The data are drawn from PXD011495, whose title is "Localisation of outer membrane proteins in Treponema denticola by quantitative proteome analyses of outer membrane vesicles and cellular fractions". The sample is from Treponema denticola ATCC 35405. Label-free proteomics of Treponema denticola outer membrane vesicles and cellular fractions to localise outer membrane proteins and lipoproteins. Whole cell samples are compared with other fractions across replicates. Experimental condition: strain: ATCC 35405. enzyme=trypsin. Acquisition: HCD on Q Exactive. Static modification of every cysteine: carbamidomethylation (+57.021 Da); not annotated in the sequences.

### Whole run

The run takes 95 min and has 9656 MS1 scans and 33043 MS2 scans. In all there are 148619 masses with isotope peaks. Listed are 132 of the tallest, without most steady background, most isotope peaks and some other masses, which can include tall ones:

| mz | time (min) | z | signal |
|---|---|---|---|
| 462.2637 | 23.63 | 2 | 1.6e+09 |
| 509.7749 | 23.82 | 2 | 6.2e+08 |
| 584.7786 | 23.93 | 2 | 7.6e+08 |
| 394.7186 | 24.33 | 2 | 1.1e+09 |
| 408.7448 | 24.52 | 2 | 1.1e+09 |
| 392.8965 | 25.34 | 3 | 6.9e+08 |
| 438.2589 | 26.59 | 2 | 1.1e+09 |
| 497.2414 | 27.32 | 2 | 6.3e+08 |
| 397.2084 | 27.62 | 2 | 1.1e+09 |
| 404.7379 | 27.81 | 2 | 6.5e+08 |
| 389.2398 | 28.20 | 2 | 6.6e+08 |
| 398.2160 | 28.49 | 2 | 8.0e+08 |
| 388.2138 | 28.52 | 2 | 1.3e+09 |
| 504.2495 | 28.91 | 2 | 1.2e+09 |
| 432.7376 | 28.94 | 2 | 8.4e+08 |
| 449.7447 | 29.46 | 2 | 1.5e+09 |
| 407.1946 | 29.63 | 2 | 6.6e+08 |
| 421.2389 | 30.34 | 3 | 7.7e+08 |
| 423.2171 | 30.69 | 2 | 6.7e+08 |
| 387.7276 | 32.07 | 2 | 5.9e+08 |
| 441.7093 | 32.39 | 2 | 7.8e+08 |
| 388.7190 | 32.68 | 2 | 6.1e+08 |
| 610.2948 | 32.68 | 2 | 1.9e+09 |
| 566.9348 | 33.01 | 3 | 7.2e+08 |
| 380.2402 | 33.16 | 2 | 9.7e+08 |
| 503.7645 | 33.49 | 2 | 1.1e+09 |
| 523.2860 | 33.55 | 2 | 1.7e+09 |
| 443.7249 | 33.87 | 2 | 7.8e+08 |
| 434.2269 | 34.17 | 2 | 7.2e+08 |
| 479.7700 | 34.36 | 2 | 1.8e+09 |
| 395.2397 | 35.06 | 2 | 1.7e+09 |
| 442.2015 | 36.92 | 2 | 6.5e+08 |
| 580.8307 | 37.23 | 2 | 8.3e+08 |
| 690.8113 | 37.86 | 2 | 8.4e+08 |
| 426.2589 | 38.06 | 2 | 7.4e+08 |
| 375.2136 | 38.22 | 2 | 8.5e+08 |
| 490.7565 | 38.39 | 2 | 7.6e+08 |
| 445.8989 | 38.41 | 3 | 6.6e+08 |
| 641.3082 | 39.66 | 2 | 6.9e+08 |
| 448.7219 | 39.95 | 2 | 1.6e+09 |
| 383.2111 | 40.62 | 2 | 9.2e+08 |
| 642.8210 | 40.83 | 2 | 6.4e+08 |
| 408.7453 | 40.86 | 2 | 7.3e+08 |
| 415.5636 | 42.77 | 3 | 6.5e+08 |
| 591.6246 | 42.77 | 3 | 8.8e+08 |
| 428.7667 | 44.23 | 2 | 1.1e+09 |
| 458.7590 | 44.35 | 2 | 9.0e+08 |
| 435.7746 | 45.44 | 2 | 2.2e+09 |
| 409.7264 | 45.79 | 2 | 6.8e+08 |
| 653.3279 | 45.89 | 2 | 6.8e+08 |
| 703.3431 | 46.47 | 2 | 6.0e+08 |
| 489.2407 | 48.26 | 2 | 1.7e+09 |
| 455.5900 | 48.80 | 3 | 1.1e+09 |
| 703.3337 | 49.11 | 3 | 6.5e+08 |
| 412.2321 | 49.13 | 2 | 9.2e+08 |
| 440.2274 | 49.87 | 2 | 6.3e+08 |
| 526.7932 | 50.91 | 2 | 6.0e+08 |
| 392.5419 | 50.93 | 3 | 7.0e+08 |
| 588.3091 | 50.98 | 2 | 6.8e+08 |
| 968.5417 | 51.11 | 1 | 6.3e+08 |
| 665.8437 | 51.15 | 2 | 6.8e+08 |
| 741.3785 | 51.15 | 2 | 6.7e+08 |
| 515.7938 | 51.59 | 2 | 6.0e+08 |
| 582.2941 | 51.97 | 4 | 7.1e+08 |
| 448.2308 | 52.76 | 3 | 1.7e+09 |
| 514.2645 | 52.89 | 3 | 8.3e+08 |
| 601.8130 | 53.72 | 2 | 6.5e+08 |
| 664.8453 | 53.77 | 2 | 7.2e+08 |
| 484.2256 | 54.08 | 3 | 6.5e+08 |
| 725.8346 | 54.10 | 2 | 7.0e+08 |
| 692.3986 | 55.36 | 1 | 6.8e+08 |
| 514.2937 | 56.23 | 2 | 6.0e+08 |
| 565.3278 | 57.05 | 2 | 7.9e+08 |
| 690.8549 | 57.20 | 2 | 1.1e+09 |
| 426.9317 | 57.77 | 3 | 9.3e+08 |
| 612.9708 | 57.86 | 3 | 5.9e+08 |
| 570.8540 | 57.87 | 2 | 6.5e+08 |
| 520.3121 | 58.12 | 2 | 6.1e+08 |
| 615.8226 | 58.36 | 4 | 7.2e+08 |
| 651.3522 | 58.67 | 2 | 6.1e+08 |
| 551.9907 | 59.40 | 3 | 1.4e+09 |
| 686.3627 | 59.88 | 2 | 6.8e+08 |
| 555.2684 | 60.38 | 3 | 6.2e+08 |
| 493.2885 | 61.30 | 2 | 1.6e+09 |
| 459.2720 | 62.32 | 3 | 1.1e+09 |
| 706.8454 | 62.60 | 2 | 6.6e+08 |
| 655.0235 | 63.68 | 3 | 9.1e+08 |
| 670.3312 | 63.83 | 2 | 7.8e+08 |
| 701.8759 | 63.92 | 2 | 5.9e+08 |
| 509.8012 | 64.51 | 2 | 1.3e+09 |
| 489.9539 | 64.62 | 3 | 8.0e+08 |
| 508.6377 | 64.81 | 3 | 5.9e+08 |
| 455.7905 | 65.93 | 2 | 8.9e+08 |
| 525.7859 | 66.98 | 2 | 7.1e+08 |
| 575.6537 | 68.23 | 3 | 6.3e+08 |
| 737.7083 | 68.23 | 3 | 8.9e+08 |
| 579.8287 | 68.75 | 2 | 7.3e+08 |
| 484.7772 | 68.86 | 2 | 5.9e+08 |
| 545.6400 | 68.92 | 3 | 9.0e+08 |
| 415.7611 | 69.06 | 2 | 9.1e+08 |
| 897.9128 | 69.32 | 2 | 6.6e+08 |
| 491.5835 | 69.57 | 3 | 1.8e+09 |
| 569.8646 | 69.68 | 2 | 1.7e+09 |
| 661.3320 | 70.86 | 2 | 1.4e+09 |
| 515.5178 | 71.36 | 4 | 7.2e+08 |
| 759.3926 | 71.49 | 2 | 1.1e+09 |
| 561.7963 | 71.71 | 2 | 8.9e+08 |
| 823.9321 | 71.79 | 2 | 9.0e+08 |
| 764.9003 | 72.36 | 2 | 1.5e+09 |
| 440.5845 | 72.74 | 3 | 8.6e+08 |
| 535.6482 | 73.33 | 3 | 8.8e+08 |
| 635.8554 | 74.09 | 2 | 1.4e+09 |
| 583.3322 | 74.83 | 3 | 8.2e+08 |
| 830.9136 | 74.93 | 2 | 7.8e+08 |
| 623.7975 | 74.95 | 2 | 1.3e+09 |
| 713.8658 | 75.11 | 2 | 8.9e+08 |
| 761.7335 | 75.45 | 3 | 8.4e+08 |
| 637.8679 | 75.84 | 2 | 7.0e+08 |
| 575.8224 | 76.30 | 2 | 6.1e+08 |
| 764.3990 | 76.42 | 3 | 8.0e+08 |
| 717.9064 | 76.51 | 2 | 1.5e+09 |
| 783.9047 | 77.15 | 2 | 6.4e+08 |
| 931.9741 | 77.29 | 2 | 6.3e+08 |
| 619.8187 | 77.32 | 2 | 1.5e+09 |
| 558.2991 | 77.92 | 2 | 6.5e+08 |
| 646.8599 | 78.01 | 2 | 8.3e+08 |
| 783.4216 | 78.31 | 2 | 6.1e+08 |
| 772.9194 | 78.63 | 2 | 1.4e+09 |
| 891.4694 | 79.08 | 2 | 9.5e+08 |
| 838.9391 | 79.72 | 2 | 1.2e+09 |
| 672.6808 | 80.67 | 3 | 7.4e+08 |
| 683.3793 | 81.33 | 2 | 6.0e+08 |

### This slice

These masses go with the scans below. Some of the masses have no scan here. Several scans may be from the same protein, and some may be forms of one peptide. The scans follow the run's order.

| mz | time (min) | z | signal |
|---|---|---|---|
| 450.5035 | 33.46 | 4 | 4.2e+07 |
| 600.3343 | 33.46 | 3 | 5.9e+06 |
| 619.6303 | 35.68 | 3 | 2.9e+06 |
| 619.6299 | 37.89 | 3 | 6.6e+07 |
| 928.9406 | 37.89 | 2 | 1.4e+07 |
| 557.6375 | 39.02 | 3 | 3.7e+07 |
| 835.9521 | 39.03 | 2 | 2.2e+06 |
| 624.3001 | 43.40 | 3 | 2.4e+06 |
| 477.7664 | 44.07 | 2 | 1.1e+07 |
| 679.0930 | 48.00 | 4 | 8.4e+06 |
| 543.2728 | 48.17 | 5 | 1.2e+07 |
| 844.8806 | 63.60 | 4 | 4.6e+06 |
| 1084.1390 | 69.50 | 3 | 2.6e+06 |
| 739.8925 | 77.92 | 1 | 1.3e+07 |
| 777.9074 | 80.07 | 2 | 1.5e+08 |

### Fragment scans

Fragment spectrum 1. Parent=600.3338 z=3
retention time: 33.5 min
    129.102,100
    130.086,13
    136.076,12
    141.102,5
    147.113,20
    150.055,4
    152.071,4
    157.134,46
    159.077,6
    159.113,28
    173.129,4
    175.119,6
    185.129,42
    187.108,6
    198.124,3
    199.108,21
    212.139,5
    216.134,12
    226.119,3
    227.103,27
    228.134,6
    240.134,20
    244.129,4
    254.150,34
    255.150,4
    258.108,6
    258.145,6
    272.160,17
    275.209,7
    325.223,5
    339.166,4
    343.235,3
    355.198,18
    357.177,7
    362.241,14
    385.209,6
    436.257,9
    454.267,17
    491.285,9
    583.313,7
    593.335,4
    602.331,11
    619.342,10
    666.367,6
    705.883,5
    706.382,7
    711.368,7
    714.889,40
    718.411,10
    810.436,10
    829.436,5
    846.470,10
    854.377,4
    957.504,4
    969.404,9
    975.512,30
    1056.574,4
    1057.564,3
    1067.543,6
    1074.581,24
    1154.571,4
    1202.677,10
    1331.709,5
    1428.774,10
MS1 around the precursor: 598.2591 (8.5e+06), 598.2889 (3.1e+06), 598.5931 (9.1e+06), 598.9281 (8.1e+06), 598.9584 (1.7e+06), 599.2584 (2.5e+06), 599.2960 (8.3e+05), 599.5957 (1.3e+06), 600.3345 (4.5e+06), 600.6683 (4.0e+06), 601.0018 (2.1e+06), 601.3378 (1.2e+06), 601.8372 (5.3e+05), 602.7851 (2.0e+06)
Ions assigned:
- y1-H2O+, 129.10
- a2+, 157.13
- b2+, 185.13
- y12++, 714.89
- b3-H2O+, 254.15
- y8+, 975.51
- internal SV-CO, 159.11
- internal PE, 227.10
- y9+, 1074.58
- internal PE-CO, 199.11
- y1+, 147.11
- internal EK-H2O, 240.13
- internal PEK, 355.20
- b3+, 272.16
- internal VPEK, 454.27
- y3+, 362.24
- y1-NH3+, 130.09
- internal SK, 216.13
- y6+, 718.41
- y12+, 1428.77
- y5+, 619.34
- y10+, 1202.68
- y7+, 846.47
- y4+, 491.29
- internal PEKVE, 583.31
- internal PEKVEQ, 711.37
- internal VEQ, 357.18
- y2+, 275.21
- y12-NH3++, 706.38
- internal EK, 258.15
- internal EQ, 258.11
- internal AS, 159.08
- y11++, 666.37
- internal QV, 228.13
- internal SV, 187.11
- y11+, 1331.71
- y7-NH3+, 829.44
- y12-H2O++, 705.88
- y8-H2O+, 957.50
- y9-H2O+, 1056.57
- y10-NH3++, 593.34
- internal VEQ-H2O, 339.17
- y9-NH3+, 1057.56
- internal SK-H2O, 198.12
Possible identities:
1) IASVPEKVEQVQESKK (99%)

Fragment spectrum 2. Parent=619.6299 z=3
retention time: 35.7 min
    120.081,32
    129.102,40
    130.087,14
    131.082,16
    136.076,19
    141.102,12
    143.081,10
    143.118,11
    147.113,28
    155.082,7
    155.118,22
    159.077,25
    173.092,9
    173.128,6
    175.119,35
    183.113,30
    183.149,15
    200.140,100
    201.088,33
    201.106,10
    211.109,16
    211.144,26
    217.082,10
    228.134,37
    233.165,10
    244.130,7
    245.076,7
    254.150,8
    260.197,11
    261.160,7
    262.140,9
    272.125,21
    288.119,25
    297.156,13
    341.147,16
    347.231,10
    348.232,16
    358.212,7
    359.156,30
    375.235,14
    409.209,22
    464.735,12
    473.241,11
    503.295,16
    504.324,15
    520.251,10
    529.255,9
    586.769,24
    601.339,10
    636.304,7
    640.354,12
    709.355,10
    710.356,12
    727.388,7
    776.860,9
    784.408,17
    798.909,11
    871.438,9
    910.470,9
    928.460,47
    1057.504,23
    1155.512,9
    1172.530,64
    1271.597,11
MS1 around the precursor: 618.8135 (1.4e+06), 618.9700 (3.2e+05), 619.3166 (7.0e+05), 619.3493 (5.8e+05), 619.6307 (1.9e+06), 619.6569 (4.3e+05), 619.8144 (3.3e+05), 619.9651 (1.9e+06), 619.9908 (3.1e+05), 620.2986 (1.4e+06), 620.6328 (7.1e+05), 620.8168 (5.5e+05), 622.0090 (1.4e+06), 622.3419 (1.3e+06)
Ions assigned:
- a2+, 200.14
- y11+, 1172.53
- y9+, 928.46
- b2+, 228.13
- y1+, 175.12
- internal AE, 201.09
- internal SAEA, 359.16
- internal SAE, 288.12
- internal SA, 159.08
- y11++, 586.77
- y10+, 1057.50
- internal AEA, 272.13
- y7+, 784.41
- internal SA-CO, 131.08
- b2-NH3+, 211.11
- y4+, 503.30
- y3+, 375.24
- b3-H2O+, 297.16
- y5+, 640.35
- y6-NH3+, 710.36
- y9++, 464.74
- y12+, 1271.60
- y10-H2O++, 520.25
- internal DE-CO, 217.08
- y11-NH3+, 1155.51
- internal AE-CO, 173.09
- y8+, 871.44
- y10++, 529.26
- internal DE, 245.08
- y3-NH3+, 358.21
- y12++, 636.30
- y6+, 727.39
Possible identities:
1) NLSAEAVDEGSGSHQSLR (99%)

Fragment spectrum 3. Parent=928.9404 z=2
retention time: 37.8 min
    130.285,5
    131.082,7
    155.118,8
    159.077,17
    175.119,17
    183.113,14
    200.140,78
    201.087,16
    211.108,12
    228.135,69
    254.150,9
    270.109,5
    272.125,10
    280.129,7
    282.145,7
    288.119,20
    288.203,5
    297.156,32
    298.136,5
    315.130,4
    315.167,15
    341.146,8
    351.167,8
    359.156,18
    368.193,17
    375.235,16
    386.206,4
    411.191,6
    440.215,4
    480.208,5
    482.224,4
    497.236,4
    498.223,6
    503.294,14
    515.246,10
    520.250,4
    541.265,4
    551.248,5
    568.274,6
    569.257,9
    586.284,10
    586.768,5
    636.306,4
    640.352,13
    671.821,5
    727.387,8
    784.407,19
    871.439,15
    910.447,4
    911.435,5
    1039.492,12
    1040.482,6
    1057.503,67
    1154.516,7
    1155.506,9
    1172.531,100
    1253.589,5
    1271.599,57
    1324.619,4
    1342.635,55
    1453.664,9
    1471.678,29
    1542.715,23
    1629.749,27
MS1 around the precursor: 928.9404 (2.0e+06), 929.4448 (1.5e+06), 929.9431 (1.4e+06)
Same neutral mass as scan 2, in a different charge state, but 2 min later. Shared peaks include scan 2's y6+, y7+, y8+, y10+, y11+, y11++, y12+ and y12++.
Ions assigned:
- y11+, 1172.53
- a2+, 200.14
- b2+, 228.14
- y10+, 1057.50
- y12+, 1271.60
- y13+, 1342.64
- b3-H2O+, 297.16
- y14+, 1471.68
- y16+, 1629.75
- y15+, 1542.72
- internal SAE, 288.12
- y7+, 784.41
- internal SAEA, 359.16
- internal SA, 159.08
- b4-H2O+, 368.19
- y1+, 175.12
- internal AE, 201.09
- y3+, 375.24
- b3+, 315.17
- y8+, 871.44
- y4+, 503.29
- y5+, 640.35
- y10-H2O+, 1039.49
- b2-NH3+, 211.11
- b5+, 515.25
- b6+, 586.28
- internal AEA, 272.13
- b6-NH3+, 569.26
- y11-NH3+, 1155.51
- y14-H2O+, 1453.66
- y6+, 727.39
- internal SA-CO, 131.08
- y11-H2O+, 1154.52
- b5-NH3+, 498.22
- b6-H2O+, 568.27
- y10-NH3+, 1040.48
- y2+, 288.20
- y9-NH3+, 911.44
- b3-NH3+, 298.14
- y13++, 671.82
- y12-H2O+, 1253.59
- internal SAE-H2O, 270.11
- y11++, 586.77
- b4+, 386.21
- y13-H2O+, 1324.62
- y12++, 636.31
- y9-H2O+, 910.45
- b5-H2O+, 497.24
- y10-H2O++, 520.25
Possible identities:
1) NLSAEAVDEGSGSHQSLR (99%)

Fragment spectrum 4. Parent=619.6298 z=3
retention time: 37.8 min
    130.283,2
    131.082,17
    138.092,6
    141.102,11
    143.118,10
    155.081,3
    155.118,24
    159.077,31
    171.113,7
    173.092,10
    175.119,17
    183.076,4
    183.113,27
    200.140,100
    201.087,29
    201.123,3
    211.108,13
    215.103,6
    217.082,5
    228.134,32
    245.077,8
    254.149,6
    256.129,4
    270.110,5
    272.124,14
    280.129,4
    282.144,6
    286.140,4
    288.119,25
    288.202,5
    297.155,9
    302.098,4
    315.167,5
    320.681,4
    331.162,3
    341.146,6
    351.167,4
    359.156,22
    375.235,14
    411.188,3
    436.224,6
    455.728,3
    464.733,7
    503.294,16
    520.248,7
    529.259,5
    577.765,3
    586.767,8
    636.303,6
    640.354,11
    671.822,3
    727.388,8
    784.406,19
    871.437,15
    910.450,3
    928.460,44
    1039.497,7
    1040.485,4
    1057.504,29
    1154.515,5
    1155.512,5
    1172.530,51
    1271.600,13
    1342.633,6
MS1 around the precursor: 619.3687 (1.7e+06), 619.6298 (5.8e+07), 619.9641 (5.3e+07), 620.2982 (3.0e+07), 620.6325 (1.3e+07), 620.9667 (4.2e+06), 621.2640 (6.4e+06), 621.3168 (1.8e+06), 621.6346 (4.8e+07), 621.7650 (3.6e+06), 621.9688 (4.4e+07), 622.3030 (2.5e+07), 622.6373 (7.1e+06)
Same precursor as scan 2, but 2 min later. Recurring here: that scan's y9+, y9++, y10+, y10++, y11+, y11++, y12+ and y12++.
Ions assigned:
- a2+, 200.14
- y11+, 1172.53
- y9+, 928.46
- b2+, 228.13
- internal SA, 159.08
- internal AE, 201.09
- y10+, 1057.50
- internal LS-H2O, 183.11
- internal SAE, 288.12
- internal SAEA, 359.16
- y7+, 784.41
- y1+, 175.12
- internal SA-CO, 131.08
- y4+, 503.29
- y8+, 871.44
- y3+, 375.24
- internal AEA, 272.12
- y12+, 1271.60
- b2-NH3+, 211.11
- y5+, 640.35
- internal AE-CO, 173.09
- internal AV-CO, 143.12
- b3-H2O+, 297.16
- y6+, 727.39
- y11++, 586.77
- internal DE, 245.08
- y9++, 464.73
- internal AV, 171.11
- y10-H2O++, 520.25
- y10-H2O+, 1039.50
- y12++, 636.30
- y13+, 1342.63
- y8++, 436.22
- internal VD, 215.10
- y11-NH3+, 1155.51
- y11-H2O+, 1154.52
- internal DE-CO, 217.08
- b3+, 315.17
- y10++, 529.26
- internal SAE-H2O, 270.11
- y2+, 288.20
- y5++, 320.68
- internal AE-H2O, 183.08
- internal DEG, 302.10
- y10-NH3+, 1040.49
- internal AVD, 286.14
- internal LS, 201.12
- y13++, 671.82
- y9-H2O+, 910.45
- y9-H2O++, 455.73
- y11-H2O++, 577.77
Possible identities:
1) NLSAEAVDEGSGSHQSLR (99%)

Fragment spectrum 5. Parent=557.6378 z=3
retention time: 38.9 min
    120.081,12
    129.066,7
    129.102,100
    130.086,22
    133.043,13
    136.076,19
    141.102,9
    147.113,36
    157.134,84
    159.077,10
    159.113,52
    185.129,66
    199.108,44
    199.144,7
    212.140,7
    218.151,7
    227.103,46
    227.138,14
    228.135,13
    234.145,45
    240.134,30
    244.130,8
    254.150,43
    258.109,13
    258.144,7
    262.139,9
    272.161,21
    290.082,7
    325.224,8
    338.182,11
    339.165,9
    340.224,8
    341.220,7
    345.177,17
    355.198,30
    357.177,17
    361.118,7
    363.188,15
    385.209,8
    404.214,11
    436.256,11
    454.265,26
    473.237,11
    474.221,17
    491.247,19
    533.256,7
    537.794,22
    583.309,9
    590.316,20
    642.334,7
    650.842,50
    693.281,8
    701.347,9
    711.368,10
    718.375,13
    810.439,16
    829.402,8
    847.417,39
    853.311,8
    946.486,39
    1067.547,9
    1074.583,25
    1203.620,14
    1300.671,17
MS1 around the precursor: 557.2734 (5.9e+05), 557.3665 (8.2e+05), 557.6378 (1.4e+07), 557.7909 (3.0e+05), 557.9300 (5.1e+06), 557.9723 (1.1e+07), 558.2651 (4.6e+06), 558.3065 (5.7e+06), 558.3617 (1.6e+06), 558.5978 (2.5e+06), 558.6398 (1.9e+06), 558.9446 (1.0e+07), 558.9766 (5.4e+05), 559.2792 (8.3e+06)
Against scan 1, the neutral mass is about 128.09 Da lighter. Recurring here: that scan's b2+, b3+ and y1+. Moved by the same mass: scan 1's y4+ to 363.19 (y3+ here), y5+ to 491.25 (y4+ here), y6+ to 590.32 (y5+ here), y7+ to 718.38 (y6+ here), y8+ to 847.42 (y7+ here).
Ions assigned:
- y1-H2O+, 129.10
- a2+, 157.13
- b2+, 185.13
- y11++, 650.84
- internal PE, 227.10
- y2+, 234.15
- internal PE-CO, 199.11
- b3-H2O+, 254.15
- y7+, 847.42
- y8+, 946.49
- y1+, 147.11
- internal PEK, 355.20
- internal EK-H2O, 240.13
- internal VPEK, 454.27
- y9+, 1074.58
- y1-NH3+, 130.09
- y9++, 537.79
- b3+, 272.16
- y5+, 590.32
- y4+, 491.25
- y3-H2O+, 345.18
- y11+, 1300.67
- y4-NH3+, 474.22
- internal VEQ, 357.18
- y3+, 363.19
- y10+, 1203.62
- internal QV, 228.14
- internal EQ, 258.11
- y6+, 718.38
- y4-H2O+, 473.24
- internal PEKVEQ, 711.37
- internal AS, 159.08
- y6-NH3+, 701.35
- internal PEKVE, 583.31
- internal VEQ-H2O, 339.17
- y7-H2O+, 829.40
- y11-NH3++, 642.33
- internal EK, 258.14
Possible identities:
1) IASVPEKVEQVQESK (99%)

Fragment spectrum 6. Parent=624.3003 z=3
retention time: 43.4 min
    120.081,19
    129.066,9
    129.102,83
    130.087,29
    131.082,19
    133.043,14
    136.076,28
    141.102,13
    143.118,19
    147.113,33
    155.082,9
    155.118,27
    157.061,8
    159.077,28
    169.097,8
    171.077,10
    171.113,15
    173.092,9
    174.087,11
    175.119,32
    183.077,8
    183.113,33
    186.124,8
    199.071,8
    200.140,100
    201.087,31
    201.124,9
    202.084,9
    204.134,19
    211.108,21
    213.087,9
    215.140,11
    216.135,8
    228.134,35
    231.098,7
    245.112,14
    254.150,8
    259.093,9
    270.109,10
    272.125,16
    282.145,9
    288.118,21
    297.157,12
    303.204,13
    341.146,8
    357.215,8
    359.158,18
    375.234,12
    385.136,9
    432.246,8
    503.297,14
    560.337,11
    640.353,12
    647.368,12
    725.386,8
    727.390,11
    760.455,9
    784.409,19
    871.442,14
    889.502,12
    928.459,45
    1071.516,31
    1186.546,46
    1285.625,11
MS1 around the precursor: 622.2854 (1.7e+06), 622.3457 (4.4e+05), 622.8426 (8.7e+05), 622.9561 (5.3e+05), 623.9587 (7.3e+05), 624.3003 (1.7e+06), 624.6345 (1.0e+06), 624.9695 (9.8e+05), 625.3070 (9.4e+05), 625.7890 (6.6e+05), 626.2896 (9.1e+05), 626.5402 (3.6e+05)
Relative to scan 2, this peptide measures about 14.01 Da heavier. The peaks in common include scan 2's y1+, y3+, y4+, y5+, y6+, y7+, y8+ and y9+. Moved by the same mass: scan 2's y10+ to 1071.52, y11+ to 1186.55, y12+ to 1285.63.
Ions assigned:
- a2+, 200.14
- y11+, 1186.55
- y9+, 928.46
- b2+, 228.13
- y1+, 175.12
- y10+, 1071.52
- internal SAE, 288.12
- b2-NH3+, 211.11
- y7+, 784.41
- internal SAEA, 359.16
- internal AEA, 272.13
- y4+, 503.30
- y8+, 871.44
- y5+, 640.35
- y3+, 375.23
- b3-H2O+, 297.16
- y12+, 1285.63
- y6+, 727.39
- internal SAE-H2O, 270.11
- internal GSG, 202.08
Possible identities:
1) NLSAEAVDE(me)GSGSHQSLR (90%)

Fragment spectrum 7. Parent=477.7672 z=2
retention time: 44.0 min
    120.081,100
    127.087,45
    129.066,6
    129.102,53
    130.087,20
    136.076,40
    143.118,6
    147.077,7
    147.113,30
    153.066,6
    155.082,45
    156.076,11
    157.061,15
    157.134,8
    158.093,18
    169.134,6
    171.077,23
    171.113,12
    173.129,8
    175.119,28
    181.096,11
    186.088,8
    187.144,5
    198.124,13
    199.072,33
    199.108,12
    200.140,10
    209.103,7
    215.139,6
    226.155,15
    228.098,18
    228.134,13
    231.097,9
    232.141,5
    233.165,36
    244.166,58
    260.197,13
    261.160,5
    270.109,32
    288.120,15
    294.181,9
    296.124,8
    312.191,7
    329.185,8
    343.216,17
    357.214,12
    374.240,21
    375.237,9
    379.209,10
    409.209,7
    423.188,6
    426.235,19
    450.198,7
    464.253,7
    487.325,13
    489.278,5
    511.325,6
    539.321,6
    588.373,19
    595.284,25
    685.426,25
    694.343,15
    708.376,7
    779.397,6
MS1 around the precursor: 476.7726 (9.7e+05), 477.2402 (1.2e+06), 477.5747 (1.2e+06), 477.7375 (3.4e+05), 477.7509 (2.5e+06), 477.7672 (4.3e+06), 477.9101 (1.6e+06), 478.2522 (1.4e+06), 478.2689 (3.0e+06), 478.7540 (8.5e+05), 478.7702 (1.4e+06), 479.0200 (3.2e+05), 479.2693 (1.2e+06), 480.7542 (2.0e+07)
Ions assigned:
- y4++, 244.17
- y1-H2O+, 129.10
- a2+, 127.09
- b2+, 155.08
- b3+, 270.11
- y1+, 147.11
- y6+, 685.43
- y3+, 374.24
- y1-NH3+, 130.09
- internal PTIN, 426.24
- y5+, 588.37
- y6++, 343.22
- y4+, 487.33
- y2+, 260.20
- y3-NH3+, 357.21
- internal PTI-H2O, 294.18
- internal TIN, 329.19
- b5-H2O+, 450.20
- internal PTI, 312.19
- internal PTINL, 539.32
Possible identities:
1) (+26)-AGDPTINLK (85%)

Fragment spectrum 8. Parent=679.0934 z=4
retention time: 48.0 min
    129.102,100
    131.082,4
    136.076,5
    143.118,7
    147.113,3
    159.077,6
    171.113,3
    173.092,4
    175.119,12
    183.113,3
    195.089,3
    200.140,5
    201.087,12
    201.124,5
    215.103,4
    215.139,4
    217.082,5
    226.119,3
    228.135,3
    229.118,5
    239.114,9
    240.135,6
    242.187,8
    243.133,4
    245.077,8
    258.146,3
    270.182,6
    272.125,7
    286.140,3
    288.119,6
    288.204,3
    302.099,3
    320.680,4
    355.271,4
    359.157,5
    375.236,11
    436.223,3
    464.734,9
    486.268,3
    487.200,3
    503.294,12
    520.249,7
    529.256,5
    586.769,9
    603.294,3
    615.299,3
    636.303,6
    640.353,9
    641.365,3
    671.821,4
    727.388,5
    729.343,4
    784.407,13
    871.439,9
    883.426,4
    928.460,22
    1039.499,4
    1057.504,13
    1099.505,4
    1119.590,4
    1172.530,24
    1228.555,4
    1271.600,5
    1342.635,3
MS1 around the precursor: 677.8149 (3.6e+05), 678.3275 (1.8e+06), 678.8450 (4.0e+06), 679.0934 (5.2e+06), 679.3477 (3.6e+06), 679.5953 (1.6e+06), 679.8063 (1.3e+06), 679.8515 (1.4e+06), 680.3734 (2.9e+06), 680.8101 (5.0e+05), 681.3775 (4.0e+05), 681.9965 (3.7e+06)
Ions assigned:
- y11+, 1172.53
- y9+, 928.46
- y10+, 1057.50
- y7+, 784.41
- y4+, 503.29
- y1+, 175.12
- internal AE, 201.09
- y3+, 375.24
- y9++, 464.73
- y5+, 640.35
- y8+, 871.44
- y11++, 586.77
- b2+, 242.19
- internal DE, 245.08
- internal AEA, 272.13
- y10-H2O++, 520.25
- internal AV-CO, 143.12
- internal SAE, 288.12
- internal EK-H2O, 240.14
- y12++, 636.30
- internal SA, 159.08
- y12+, 1271.60
- y6+, 727.39
- internal LD, 229.12
- internal SAEA, 359.16
- internal LS, 201.12
- internal DE-CO, 217.08
- internal NL-CO, 200.14
- y10++, 529.26
- y6+++, 243.13
- internal AE-CO, 173.09
- y13++, 671.82
- internal VD, 215.10
- internal SA-CO, 131.08
- y5++, 320.68
- y10-H2O+, 1039.50
- b3+, 355.27
- internal AV, 171.11
- y13+, 1342.64
- y8++, 436.22
- internal AVD, 286.14
- internal NL, 228.14
- y4-NH3+, 486.27
- internal LS-H2O, 183.11
- internal EK, 258.15
- y2+, 288.20
- internal DEG, 302.10
Possible identities:
1) IKLDEEKNLSAEAVDEGSGSHQSLR at M+1 (98%)

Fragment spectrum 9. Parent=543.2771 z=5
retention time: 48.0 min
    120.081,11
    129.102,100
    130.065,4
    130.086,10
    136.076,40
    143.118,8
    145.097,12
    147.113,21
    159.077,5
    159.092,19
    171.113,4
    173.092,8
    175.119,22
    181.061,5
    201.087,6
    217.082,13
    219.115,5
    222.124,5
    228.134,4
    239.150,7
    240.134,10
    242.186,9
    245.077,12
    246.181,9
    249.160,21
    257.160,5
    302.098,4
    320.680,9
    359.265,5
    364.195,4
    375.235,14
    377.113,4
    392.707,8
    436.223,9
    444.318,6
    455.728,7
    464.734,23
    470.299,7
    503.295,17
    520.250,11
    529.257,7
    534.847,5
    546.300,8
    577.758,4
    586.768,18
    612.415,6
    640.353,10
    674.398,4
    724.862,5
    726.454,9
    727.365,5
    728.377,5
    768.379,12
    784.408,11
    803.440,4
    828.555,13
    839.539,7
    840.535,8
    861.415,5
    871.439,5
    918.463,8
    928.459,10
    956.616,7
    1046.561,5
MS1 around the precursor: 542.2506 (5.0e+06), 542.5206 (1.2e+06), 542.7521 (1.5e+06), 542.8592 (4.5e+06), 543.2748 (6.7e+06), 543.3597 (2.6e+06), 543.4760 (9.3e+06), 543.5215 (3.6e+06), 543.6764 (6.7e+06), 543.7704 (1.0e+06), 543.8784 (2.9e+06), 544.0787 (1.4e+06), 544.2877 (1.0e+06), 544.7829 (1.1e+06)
Against scan 2, this peptide measures about 855.48 Da heavier. Shared peaks include that scan's y4+, y5+, y7+, y8+, y9+, y9++, y10++ and y11++.
Ions assigned:
- y9++, 464.73
- y1+, 175.12
- y11++, 586.77
- y4+, 503.30
- y3+, 375.24
- y10-H2O++, 520.25
- y7+, 784.41
- y5+, 640.35
- y9+, 928.46
- b2+, 242.19
- y5++, 320.68
- y8++, 436.22
- y7++, 392.71
- b4+, 470.30
- y10++, 529.26
- y9-H2O++, 455.73
- y8+, 871.44
- b6+, 728.38
- internal DEG, 302.10
- y11-H2O++, 577.76
- y6++, 364.20
Possible identities:
1) IKLDEEKNLSAEAVDEGSGSHQSLR (98%)

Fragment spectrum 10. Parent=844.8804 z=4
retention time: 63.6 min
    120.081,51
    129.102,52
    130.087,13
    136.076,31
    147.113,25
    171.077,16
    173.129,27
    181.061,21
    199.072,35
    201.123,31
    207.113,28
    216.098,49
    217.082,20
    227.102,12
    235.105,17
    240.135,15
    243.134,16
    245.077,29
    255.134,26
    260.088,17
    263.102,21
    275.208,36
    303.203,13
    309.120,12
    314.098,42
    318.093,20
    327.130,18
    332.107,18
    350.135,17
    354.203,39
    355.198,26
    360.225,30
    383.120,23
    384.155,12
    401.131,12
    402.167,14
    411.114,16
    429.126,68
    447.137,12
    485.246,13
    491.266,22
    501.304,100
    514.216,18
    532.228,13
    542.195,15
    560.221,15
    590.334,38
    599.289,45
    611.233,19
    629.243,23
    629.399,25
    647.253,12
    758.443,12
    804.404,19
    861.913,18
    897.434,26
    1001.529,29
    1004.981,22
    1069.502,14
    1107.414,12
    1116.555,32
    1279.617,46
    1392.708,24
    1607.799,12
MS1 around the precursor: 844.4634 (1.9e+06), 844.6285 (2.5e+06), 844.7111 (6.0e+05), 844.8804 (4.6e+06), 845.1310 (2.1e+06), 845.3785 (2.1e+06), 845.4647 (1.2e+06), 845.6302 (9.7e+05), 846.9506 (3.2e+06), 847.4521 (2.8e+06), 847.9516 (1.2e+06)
Ions assigned:
- y4+, 501.30
- b4-H2O+, 429.13
- y1-H2O+, 129.10
- immonium F, 120.08
- internal SQ, 216.10
- y10+, 1279.62
- b3-H2O+, 314.10
- y2+, 275.21
- b2-H2O+, 199.07
- y9+, 1116.56
- immonium Y, 136.08
- internal LS, 201.12
- internal DE, 245.08
- y8+, 1001.53
- internal LS-CO, 173.13
- y15++, 897.43
- internal EKP, 355.20
- y5+, 629.40
- y1+, 147.11
- y11+, 1392.71
- b6-H2O+, 629.24
- y17++, 1004.98
- internal FD, 263.10
- internal SDD, 318.09
- b2+, 217.08
- y13++, 804.40
- b3+, 332.11
- y14++, 861.91
- internal SFD, 350.14
- internal LE, 243.13
- b5+, 560.22
- y18++, 1069.50
- y1-NH3+, 130.09
- a5+, 532.23
- b4+, 447.14
- y6+, 758.44
- b6+, 647.25
- internal PE, 227.10
- b10-H2O+, 1107.41
- y13+, 1607.80
Possible identities:
1) ESDDLSFDESLESQADSQLYDNEEKPEKK at M+1 (99%)

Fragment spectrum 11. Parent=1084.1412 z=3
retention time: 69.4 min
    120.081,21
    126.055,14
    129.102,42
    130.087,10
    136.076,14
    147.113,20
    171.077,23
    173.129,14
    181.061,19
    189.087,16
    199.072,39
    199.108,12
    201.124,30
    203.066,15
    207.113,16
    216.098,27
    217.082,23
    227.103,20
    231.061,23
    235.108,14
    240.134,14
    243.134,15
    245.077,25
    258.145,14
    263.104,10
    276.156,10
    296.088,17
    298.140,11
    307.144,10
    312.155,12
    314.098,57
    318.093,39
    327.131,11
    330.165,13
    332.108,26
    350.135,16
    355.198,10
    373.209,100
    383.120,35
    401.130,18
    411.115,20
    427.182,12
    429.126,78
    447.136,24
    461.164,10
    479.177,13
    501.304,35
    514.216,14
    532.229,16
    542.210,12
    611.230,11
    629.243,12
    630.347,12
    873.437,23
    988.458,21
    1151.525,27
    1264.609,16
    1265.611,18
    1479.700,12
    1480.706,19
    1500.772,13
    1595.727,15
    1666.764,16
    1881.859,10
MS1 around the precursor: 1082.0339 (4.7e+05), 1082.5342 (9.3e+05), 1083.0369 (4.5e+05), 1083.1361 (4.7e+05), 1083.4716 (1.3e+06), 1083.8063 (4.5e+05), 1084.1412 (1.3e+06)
Ions assigned:
- y3+, 373.21
- b4-H2O+, 429.13
- b3-H2O+, 314.10
- y1-H2O+, 129.10
- internal SDD, 318.09
- b2-H2O+, 199.07
- y4+, 501.30
- internal LS, 201.12
- internal SQ, 216.10
- y9+, 1151.53
- b3+, 332.11
- internal DE, 245.08
- b4+, 447.14
- y7+, 873.44
- b2+, 217.08
- internal DD, 231.06
- y8+, 988.46
- immonium F, 120.08
- y1+, 147.11
- internal PE, 227.10
- y12+ M+1, 1480.71
- y10+ M+1, 1265.61
- internal SFD, 350.14
- y10+, 1264.61
- a2+, 189.09
- internal SF-CO, 207.11
- internal LE, 243.13
- internal SD, 203.07
- internal LS-CO, 173.13
- internal SF, 235.11
- immonium Y, 136.08
- y2-H2O+, 258.15
- internal ESL, 330.17
- internal SFDE, 479.18
- y5+, 630.35
- internal ESL-H2O, 312.16
- y12+, 1479.70
- b5-H2O+, 542.21
- b6-H2O+, 629.24
- internal PE-CO, 199.11
- y3-H2O+, 355.20
- internal FD, 263.10
- y2+, 276.16
- y1-NH3+, 130.09
Possible identities:
1) ESDDLSFDESLESQADSQLYDNEEKPEK at M+3 (85%)

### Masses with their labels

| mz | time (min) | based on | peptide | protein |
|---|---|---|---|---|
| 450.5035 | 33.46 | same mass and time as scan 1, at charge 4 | IASVPEKVEQVQESKK | LysM domain protein (Q73KD7) |
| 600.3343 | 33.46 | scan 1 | IASVPEKVEQVQESKK | LysM domain protein (Q73KD7) |
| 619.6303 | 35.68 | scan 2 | NLSAEAVDEGSGSHQSLR | LysM domain protein (Q73KD7) |
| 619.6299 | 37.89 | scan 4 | NLSAEAVDEGSGSHQSLR | LysM domain protein (Q73KD7) |
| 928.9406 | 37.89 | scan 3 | NLSAEAVDEGSGSHQSLR | LysM domain protein (Q73KD7) |
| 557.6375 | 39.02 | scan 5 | IASVPEKVEQVQESK | LysM domain protein (Q73KD7) |
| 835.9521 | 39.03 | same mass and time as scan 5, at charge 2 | IASVPEKVEQVQESK | LysM domain protein (Q73KD7) |
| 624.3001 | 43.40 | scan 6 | NLSAEAVDE(me)GSGSHQSLR | LysM domain protein (Q73KD7) |
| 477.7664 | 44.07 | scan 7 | (+26)-AGDPTINLK | LysM domain protein (Q73KD7) |
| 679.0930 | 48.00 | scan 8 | IKLDEEKNLSAEAVDEGSGSHQSLR at M+1 | LysM domain protein (Q73KD7) |
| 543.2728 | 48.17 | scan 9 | IKLDEEKNLSAEAVDEGSGSHQSLR | LysM domain protein (Q73KD7) |
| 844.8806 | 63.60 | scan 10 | ESDDLSFDESLESQADSQLYDNEEKPEKK at M+1 | LysM domain protein (Q73KD7) |
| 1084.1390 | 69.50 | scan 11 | ESDDLSFDESLESQADSQLYDNEEKPEK at M+3 | LysM domain protein (Q73KD7) |
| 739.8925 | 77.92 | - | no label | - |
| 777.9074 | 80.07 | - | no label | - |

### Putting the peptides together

- Scans 1, 2, 3, 4, 5, 6, 7, 8, 9, 10 and 11: 7 peptides of LysM domain protein (TDE_2281, Q73KD7). These scans cover residues 69-102, 140-168 and 206-221 of its 357 residues.